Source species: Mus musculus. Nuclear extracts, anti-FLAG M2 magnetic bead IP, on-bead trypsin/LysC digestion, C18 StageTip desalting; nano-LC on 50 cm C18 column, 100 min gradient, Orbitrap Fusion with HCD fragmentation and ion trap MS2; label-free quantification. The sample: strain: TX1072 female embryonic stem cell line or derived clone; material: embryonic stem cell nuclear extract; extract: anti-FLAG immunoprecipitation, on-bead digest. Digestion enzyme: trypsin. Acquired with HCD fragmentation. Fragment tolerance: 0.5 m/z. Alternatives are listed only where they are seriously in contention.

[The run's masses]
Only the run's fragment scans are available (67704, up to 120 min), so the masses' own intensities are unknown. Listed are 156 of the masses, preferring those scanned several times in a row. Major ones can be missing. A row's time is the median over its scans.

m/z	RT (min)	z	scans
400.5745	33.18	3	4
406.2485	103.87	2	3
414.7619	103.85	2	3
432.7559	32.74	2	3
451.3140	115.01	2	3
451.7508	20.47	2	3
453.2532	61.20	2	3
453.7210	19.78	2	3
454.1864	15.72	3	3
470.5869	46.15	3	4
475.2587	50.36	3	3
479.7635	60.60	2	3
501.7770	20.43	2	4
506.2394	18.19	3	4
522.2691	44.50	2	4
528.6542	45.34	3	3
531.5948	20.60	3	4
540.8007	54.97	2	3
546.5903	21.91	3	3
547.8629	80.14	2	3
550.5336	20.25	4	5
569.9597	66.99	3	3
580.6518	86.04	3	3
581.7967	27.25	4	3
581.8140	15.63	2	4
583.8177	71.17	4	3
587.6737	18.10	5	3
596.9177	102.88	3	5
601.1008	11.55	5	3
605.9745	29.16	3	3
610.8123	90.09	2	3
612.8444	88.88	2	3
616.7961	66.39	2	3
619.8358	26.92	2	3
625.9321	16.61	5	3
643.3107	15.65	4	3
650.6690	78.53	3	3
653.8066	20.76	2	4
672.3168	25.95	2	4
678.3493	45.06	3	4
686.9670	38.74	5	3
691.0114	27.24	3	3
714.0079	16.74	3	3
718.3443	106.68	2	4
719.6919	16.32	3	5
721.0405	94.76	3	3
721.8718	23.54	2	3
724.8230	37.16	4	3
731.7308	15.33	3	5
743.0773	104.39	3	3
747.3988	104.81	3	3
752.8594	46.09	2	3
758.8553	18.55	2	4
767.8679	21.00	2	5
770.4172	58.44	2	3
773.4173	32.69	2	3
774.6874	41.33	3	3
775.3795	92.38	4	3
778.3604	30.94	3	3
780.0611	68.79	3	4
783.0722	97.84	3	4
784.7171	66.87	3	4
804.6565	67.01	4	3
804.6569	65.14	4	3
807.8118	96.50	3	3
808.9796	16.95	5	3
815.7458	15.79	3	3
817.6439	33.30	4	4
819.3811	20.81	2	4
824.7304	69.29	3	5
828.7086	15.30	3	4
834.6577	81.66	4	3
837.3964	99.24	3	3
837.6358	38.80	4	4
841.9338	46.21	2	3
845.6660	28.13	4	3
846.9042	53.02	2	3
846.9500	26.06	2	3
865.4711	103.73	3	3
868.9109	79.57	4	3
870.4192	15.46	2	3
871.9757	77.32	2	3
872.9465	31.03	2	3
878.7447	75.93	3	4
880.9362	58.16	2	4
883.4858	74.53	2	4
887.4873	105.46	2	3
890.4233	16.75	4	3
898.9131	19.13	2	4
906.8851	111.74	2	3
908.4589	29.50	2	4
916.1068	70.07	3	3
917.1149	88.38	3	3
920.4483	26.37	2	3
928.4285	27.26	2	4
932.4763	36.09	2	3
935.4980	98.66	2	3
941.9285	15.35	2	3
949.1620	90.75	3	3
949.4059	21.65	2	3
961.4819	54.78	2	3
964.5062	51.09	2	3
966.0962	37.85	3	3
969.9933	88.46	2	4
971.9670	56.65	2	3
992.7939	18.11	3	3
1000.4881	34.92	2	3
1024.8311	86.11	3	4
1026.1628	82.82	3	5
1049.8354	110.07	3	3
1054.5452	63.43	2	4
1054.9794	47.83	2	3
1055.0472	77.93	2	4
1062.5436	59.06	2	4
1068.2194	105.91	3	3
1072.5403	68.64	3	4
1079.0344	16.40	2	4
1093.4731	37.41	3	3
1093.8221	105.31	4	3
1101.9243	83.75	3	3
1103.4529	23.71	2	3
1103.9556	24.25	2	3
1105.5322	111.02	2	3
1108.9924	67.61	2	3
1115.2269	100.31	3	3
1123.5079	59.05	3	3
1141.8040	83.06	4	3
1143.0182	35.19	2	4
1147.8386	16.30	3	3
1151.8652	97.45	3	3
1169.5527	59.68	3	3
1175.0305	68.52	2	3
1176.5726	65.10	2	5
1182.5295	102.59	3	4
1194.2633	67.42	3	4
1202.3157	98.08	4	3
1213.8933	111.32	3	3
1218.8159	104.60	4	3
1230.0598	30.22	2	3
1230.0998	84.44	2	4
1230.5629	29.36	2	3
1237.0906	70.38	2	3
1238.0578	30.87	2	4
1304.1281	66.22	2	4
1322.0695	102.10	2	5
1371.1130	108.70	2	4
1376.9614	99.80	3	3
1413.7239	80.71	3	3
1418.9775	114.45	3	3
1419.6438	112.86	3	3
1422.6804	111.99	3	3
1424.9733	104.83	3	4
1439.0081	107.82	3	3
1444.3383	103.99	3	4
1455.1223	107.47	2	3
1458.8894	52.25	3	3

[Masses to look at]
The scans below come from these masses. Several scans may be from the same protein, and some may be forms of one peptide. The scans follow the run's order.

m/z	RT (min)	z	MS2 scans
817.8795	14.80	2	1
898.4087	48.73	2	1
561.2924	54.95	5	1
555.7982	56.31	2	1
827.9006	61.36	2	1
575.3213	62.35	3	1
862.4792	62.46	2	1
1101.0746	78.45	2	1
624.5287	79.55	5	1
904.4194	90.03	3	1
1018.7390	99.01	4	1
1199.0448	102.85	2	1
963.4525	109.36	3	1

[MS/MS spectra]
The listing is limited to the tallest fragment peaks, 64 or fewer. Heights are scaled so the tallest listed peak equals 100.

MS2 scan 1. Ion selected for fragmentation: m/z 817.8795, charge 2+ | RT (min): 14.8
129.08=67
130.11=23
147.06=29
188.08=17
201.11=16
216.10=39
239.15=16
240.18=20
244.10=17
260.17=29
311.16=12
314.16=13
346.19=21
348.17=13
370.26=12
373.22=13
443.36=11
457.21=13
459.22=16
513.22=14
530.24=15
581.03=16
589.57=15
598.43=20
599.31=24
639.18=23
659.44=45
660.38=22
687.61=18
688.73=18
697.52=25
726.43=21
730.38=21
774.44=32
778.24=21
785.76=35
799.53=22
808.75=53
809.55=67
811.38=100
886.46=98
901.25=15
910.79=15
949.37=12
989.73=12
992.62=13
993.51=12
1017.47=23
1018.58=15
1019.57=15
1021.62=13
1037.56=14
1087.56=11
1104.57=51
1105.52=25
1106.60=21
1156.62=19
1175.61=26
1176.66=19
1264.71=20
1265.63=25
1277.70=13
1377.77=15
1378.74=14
Peptide: unidentified

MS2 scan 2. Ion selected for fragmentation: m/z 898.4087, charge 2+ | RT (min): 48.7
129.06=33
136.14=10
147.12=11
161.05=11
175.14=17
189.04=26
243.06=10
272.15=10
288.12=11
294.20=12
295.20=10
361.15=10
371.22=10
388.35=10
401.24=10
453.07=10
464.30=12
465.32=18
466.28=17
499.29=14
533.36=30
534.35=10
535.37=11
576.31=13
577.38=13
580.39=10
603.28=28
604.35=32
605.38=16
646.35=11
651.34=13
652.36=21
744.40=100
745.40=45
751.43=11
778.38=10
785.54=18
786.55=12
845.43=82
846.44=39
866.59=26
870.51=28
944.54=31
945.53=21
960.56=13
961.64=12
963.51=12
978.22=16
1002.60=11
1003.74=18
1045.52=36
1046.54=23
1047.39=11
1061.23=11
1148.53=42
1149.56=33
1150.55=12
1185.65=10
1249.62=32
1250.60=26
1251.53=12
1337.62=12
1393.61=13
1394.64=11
Peptide: GMVDGSTCTVTPNPNFR (prob. 99%)
From: Midasin (Mdn1, A2ANY6)
Marked peaks: y(6) (744.40) | y(7) (845.43) | y(6) isotope (745.40) | y(10) (1148.53) | y(7) isotope (846.44) | y(9) (1045.52) | y(11) (1249.62) | y(8) (944.54) | y(4) (533.36) | y(11) isotope (1250.60) | b(2) (189.04) | y(9) isotope (1046.54) | y(8) isotope (945.53) | y(1) (175.14) | y(13) (1393.61) | b(8) (751.43) | b(3) (288.12) | a(2) (161.05) | y(13) isotope (1394.64) | y(4) isotope (534.35)

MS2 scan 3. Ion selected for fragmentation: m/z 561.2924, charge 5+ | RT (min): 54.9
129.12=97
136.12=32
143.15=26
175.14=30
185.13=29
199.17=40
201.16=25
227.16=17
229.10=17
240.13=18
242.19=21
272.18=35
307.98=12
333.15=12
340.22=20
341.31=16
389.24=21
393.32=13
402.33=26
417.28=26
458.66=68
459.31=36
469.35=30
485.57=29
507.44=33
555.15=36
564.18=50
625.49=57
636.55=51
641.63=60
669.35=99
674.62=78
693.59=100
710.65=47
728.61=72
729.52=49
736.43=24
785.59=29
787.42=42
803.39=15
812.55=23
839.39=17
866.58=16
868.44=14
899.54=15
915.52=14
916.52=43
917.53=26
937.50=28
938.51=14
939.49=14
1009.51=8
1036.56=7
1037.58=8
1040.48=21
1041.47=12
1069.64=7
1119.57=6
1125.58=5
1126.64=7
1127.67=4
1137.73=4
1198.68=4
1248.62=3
Peptide: EHRGHSVLPLEEAVEGFKEQIQNR (prob. 99%)
From: Zinc finger protein RFP (Trim27, Q62158)
Marked peaks: y(11)++ (674.62) | b(13)++ (728.61) | b(8)++ or y(7)++ (458.66) | b(10)++ (564.18) | b(8) (916.52) | y(6) (787.42) | b(9)++ (507.44) | y(1) (175.14) | y(3) (417.28) | b(7)++ (402.33) | b(8) isotope (917.53) | y(14)++ (839.39) | b(8)-NH3 (899.54) | b(7) (803.39) | y(7) (915.52) | b(10) (1126.64) | y(9) (1119.57) | b(10) isotope (1127.67) | y(10) (1248.62)

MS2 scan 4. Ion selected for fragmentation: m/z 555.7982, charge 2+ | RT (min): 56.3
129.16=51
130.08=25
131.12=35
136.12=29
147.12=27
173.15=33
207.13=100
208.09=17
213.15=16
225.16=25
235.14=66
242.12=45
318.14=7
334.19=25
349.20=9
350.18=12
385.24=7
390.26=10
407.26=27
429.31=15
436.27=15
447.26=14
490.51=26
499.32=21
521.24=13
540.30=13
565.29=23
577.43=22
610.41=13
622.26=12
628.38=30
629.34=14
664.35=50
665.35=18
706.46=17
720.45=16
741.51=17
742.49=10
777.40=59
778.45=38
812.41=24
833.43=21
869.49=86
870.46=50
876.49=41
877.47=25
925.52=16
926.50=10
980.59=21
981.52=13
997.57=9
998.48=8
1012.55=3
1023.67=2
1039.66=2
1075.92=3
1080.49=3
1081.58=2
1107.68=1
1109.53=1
Peptide: SFVLVESVCK (prob. 99%)
From: Midasin (Mdn1, A2ANY6)
Marked peaks: a(2) (207.13) | b(2) (235.14) | y(7) (777.40) | y(1)-H2O (129.16) | y(6) (664.35) | y(8) (876.49) | y(7) isotope (778.45) | y(1) (147.12) | y(8) isotope (877.47) | b(3) (334.19) | y(5) (565.29) | y(6) isotope (665.35) | y(4) (436.27) | b(4)-H2O (429.31) | b(4) (447.26) | y(3) (349.20) | y(9) (1023.67)

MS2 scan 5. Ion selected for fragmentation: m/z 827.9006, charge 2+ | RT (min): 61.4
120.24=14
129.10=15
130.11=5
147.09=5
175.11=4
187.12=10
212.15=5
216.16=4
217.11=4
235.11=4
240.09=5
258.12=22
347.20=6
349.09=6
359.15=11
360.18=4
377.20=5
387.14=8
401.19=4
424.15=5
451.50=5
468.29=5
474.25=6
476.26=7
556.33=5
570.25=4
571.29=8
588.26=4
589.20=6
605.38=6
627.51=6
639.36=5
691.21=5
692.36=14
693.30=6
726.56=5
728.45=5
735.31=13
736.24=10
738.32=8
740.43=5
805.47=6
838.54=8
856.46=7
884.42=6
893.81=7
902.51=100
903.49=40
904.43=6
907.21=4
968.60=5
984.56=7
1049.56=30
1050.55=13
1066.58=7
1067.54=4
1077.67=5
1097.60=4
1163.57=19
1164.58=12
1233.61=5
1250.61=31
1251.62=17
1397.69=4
Peptide: EGAFSNFPISEETVK (prob. 99%)
From: Nucleolar RNA helicase 2 (Ddx21, Q9JIK5)
Marked peaks: y(8) (902.51) | y(8) isotope (903.49) | y(11) (1250.61) | y(9) (1049.56) | b(3) (258.12) | y(10) (1163.57) | y(11) isotope (1251.62) | y(1)-H2O (129.10) | y(6) (692.36) | imm(F) (120.24) | b(7)-H2O (735.31) | y(10) isotope (1164.58) | b(2) (187.12) | b(4)-H2O (387.14) | y(4) (476.26) | y(6) isotope (693.30) | b(6)-NH3 (589.20) | y(5) (605.38) | b(5)-H2O (474.25) | y(7) (805.47) | y(8)-H2O (884.42) | y(3) (347.20) | a(4) (377.20) | b(3)-H2O (240.09) | y(11)-NH3 (1233.61) | y(1) (147.09) | y(12) (1397.69)

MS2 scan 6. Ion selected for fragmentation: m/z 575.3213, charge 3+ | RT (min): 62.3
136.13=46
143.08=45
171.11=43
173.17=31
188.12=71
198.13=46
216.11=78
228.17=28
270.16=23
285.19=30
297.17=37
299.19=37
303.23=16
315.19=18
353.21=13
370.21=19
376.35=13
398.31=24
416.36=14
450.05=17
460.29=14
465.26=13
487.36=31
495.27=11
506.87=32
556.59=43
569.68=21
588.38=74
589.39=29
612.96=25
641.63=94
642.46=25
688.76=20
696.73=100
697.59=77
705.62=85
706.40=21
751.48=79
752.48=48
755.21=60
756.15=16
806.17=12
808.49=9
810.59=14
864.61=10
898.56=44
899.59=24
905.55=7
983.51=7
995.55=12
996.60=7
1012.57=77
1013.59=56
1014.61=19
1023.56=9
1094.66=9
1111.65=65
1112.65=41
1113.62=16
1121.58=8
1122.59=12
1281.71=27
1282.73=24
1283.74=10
Peptide: NTVQGIVNFYTALRK (prob. 99%)
From: Midasin (Mdn1, A2ANY6)
Marked peaks: y(11)++ (641.63) | y(12)++ (705.62) | y(6) (751.48) | b(2) (216.11) | y(8) (1012.57) | y(5) (588.38) | a(2) (188.12) | y(9) (1111.65) | y(13)++ (755.21) | y(8) isotope (1013.59) | y(6) isotope (752.48) | imm(Y) (136.13) | b(2)-H2O (198.13) | y(7) (898.56) | y(9)++ (556.59) | y(9) isotope (1112.65) | b(3)-H2O (297.17) | y(8)++ (506.87) | y(4) (487.36) | y(2)-H2O (285.19) | y(5) isotope (589.39) | y(11) (1281.71) | y(10)++ (612.96) | y(3)-H2O (398.31) | y(7) isotope (899.59) | y(11) isotope (1282.73) | prec-H2O+++ (569.68) | b(3) (315.19) | y(7)++ (450.05) | y(2) (303.23) | y(3) (416.36) | y(6)++ (376.35) | y(8)-NH3 (995.55) | b(8)-H2O (808.49) | y(9)-NH3 (1094.66) | y(8)-NH3 isotope (996.60)

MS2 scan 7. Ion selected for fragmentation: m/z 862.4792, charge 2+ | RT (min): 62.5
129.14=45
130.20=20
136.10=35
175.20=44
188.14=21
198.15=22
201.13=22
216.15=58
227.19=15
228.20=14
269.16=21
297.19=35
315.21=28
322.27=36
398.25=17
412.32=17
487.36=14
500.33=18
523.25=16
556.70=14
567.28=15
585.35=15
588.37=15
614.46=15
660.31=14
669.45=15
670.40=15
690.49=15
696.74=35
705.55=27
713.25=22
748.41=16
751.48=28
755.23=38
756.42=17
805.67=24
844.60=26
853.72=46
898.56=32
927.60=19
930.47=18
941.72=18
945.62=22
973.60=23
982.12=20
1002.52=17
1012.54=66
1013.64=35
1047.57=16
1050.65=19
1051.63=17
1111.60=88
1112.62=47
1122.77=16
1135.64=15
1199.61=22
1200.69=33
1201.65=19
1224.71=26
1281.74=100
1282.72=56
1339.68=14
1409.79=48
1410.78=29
Same neutral mass as scan 6, at another charge and at about the same time. The peaks in common include scan 6's y(5), y(6), y(7), y(8), y(9), y(11), y(12)++ and y(13)++.
Peptide: NTVQGIVNFYTALRK (prob. 99%)
From: Midasin (Mdn1, A2ANY6)
Marked peaks: y(11) (1281.74) | y(9) (1111.60) | y(8) (1012.54) | b(2) (216.15) | y(11) isotope (1282.72) | y(12) (1409.79) | y(9) isotope (1112.62) | prec-H2O++ (853.72) | y(1)-H2O (129.14) | y(13)++ (755.23) | b(3)-H2O (297.19) | imm(Y) (136.10) | y(8) isotope (1013.64) | y(7) (898.56) | y(12) isotope (1410.78) | b(3) (315.21) | y(6) (751.48) | y(12)++ (705.55) | y(10) (1224.71) | y(14)++ (805.67) | b(9) (973.60) | b(2)-H2O (198.15) | a(2) (188.14) | b(5) (500.33) | y(3)-H2O (398.25) | a(6) (585.35) | y(5) (588.37) | y(4) (487.36)

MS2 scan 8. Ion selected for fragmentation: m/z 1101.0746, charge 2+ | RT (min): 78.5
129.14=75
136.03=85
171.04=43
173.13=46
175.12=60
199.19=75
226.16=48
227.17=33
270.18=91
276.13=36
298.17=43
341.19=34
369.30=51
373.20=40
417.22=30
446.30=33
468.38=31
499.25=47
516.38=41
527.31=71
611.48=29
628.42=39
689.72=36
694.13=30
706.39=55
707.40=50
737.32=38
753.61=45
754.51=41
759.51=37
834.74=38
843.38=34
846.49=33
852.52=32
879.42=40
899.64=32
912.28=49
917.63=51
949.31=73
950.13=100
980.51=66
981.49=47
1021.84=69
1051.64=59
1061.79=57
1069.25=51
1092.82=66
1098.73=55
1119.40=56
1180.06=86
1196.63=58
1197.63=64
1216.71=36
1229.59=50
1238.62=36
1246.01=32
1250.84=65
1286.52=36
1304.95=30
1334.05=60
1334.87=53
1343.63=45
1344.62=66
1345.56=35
Peptide: VVAVFKDVFASNSMPYIGTR (prob. 99%)
From: Midasin (Mdn1, A2ANY6)
Marked peaks: b(3) (270.18) | imm(Y) (136.03) | b(2) (199.19) | y(1) (175.12) | y(19)++ (1051.64) | y(11) (1196.63) | y(6) (706.39) | b(4) (369.30) | y(12) (1343.63) | b(5) (516.38) | b(7) (759.51) | y(2) (276.13) | y(15)++ (843.38) | y(4) (446.30)

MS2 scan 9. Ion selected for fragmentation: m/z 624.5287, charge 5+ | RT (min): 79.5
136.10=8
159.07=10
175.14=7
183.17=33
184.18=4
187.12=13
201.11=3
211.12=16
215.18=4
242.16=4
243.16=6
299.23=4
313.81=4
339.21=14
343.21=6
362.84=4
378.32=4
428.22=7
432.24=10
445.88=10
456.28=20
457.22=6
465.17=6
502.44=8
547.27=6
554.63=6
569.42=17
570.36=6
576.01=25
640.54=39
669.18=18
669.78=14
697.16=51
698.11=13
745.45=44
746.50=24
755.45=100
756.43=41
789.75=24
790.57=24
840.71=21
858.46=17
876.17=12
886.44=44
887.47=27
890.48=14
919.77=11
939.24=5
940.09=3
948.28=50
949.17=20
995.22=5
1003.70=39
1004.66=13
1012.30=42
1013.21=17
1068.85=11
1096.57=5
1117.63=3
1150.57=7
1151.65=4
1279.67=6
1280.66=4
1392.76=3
Peptide: RGELLGEMPIQGSATSVLEFLSQKDKER (prob. 99%)
From: G patch domain-containing protein 1 (Gpatch1, Q9DBM1)
Marked peaks: b(7) (755.45) | y(11)++ (697.16) | y(17)++ (948.28) | b(8) (886.44) | y(20)+++ (745.45) | y(18)++ (1012.30) | b(7) isotope (756.43) | y(10)++ (640.54) | y(8) (1003.70) | b(8) isotope (887.47) | y(9)++ (576.01) | y(14)++ (840.71) | b(4) (456.28) | b(5) (569.42) | a(8) or b(24)+++ (858.46) | y(7) (890.48) | y(8) isotope (1004.66) | y(15)++ (876.17) | y(16)++ (919.77) | y(19)++ (1068.85) | y(7)++ (445.88) | y(3) (432.24) | y(8)++ (502.44) | y(1) (175.14) | y(9) (1150.57) | b(5) isotope (570.36) | y(4) (547.27) | y(10) (1279.67) | b(4) isotope (457.22) | b(3) (343.21) | b(10) (1096.57) | b(7)++ (378.32) | y(10) isotope (1280.66) | y(9) isotope (1151.65) | b(6)++ (313.81) | y(11) (1392.76)

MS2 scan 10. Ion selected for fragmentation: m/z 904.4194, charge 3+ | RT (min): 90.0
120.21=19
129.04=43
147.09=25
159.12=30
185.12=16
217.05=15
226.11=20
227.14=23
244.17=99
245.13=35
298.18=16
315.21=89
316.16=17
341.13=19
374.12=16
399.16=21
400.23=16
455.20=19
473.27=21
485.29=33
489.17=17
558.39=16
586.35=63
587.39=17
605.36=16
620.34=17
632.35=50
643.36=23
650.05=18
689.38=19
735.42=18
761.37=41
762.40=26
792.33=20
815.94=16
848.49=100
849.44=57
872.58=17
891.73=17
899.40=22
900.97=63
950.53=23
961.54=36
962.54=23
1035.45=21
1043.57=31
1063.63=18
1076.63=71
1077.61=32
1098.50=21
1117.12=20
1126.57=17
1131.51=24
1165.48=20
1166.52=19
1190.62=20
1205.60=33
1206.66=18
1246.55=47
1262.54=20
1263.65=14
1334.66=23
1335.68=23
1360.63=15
Peptide: ADKSALGPEDFMDEEDLSEFGIAPK (prob. 99%)
From: G patch domain-containing protein 1 (Gpatch1, Q9DBM1)
Marked peaks: y(8) (848.49) | y(2) (244.17) | y(3) or b(3) (315.21) | y(10) (1076.63) | b(6) (586.35) | y(8) isotope (849.44) | y(6) (632.35) | y(1)-H2O (129.04) | y(7) (761.37) | y(9) (961.54) | y(11) (1205.60) | y(5) (485.29) | y(10) isotope (1077.61) | a(2) (159.12) | y(7) isotope (762.40) | y(1) (147.09) | b(11) (1131.51) | y(9) isotope (962.54) | y(12) isotope (1335.68) | b(7) (643.36) | y(12) (1334.66) | y(2)-NH3 (227.14) | b(5) (473.27) | y(18)++ (1035.45) | b(12) (1262.54) | y(2)-H2O (226.11) | imm(F) (120.21) | b(5)-H2O (455.20) | b(13)++ (689.38) | y(11) isotope (1206.66) | y(19)++ (1063.63) | b(6) isotope (587.39) | b(3)-NH3 or y(3)-NH3 (298.18) | b(12) isotope (1263.65)

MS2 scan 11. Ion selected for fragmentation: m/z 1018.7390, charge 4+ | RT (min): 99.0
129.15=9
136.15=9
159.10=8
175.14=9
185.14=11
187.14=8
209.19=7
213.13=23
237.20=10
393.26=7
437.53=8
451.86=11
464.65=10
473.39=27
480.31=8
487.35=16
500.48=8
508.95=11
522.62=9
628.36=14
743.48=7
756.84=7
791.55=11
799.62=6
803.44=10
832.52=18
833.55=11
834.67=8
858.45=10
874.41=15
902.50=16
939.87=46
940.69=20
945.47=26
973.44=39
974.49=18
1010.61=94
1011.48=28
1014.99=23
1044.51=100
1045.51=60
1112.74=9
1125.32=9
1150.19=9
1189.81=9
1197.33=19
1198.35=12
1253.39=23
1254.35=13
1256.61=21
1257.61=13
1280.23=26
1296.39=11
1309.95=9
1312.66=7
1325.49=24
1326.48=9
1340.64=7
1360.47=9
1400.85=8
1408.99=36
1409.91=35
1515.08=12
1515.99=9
Peptide: no confident match

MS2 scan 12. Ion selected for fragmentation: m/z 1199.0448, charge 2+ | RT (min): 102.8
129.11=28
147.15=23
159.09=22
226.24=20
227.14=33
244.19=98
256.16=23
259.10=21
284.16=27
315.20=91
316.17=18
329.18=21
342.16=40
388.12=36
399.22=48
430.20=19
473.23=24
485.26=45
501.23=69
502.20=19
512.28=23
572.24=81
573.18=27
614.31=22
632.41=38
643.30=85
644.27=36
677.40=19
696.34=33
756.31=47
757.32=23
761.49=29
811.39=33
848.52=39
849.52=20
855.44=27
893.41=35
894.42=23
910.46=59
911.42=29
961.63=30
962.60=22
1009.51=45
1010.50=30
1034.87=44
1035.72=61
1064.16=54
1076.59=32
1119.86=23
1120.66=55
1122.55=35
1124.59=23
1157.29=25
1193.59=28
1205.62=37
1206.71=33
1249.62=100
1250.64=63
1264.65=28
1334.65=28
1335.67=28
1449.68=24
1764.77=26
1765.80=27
Compared with scan 10, this peptide measures about 314.16 Da lighter. Shared peaks include that scan's y(5), y(6), y(7), y(8), y(9), y(10), y(11) and y(12). Shifted by that mass: that scan's b(5) to 159.09 (b(2) here), b(7) to 329.18 (b(4) here).
Peptide: SALGPEDFMDEEDLSEFGIAPK (prob. 99%)
From: G patch domain-containing protein 1 (Gpatch1, Q9DBM1)
Marked peaks: y(2) or a(3) (244.19) | y(3) (315.20) | y(5) (485.26) | y(18)++ (1034.87) | y(8) (848.52) | y(6) (632.41) | y(11) (1205.62) | y(2)-NH3 (227.14) | y(11) isotope (1206.71) | y(10) (1076.59) | y(9) (961.63) | y(7) (761.49) | y(12) (1334.65) | y(12) isotope (1335.67) | y(1)-H2O (129.11) | y(15)-H2O++ (855.44) | y(13) (1449.68) | y(1) (147.15) | b(2) (159.09) | y(9) isotope (962.60) | y(6)-H2O (614.31) | b(4) (329.18) | y(8) isotope (849.52) | y(2)-H2O (226.24)

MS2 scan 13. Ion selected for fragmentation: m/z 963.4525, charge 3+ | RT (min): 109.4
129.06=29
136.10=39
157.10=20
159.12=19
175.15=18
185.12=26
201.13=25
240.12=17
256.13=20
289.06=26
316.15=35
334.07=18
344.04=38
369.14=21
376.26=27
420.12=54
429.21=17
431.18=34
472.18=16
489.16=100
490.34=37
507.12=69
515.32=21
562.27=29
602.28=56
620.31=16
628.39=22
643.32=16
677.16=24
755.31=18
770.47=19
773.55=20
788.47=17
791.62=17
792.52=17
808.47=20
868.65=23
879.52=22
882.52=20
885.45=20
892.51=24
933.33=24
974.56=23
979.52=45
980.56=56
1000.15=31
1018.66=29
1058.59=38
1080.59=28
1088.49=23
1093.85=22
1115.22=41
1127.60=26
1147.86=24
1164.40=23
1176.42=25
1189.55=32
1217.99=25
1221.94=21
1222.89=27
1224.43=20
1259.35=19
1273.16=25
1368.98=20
Peptide: PSASCDVLLDDIEDIISQEDSKPQDR (prob. 90%)
From: Threonylcarbamoyladenosine tRNA methylthiotransferase (Cdkal1, Q91WE6)
Marked peaks: y(19)++ (1115.22) | y(18)++ (1058.59) | y(10) (1189.55) | b(2) (185.12) | y(20)++ (1164.40) | y(8) (974.56) | a(11) (1088.49) | y(21)++ (1221.94) | y(4) (515.32) | b(3) (256.13) | a(2) or y(1)-H2O (157.10) | y(1) (175.15) | b(8)-H2O (755.31) | y(5) (643.32)

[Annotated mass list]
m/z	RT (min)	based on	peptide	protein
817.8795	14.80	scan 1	unknown	-
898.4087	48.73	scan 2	GMVDGSTCTVTPNPNFR	Mdn1
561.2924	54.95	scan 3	EHRGHSVLPLEEAVEGFKEQIQNR	Trim27
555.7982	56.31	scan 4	SFVLVESVCK	Mdn1
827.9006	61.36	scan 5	EGAFSNFPISEETVK	Ddx21
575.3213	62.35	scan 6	NTVQGIVNFYTALRK	Mdn1
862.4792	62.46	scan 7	NTVQGIVNFYTALRK	Mdn1
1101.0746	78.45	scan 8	VVAVFKDVFASNSMPYIGTR	Mdn1
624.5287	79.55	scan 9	RGELLGEMPIQGSATSVLEFLSQKDKER	Gpatch1
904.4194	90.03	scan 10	ADKSALGPEDFMDEEDLSEFGIAPK	Gpatch1
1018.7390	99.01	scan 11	unknown	-
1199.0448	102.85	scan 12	SALGPEDFMDEEDLSEFGIAPK	Gpatch1
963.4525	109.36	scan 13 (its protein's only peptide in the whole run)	PSASCDVLLDDIEDIISQEDSKPQDR	Cdkal1 (rests on one peptide)

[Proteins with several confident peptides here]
- Scans 2, 4, 6, 7 and 8: 4 peptides of Midasin (Mdn1, A2ANY6). These scans cover residues 301-310, 928-942, 1985-2004 and 2266-2282 of its 5589 residues.
- Scans 9, 10 and 12: 3 peptides of G patch domain-containing protein 1 (Gpatch1, Q9DBM1). These scans cover residues 84-108 and 419-446 of its 930 residues.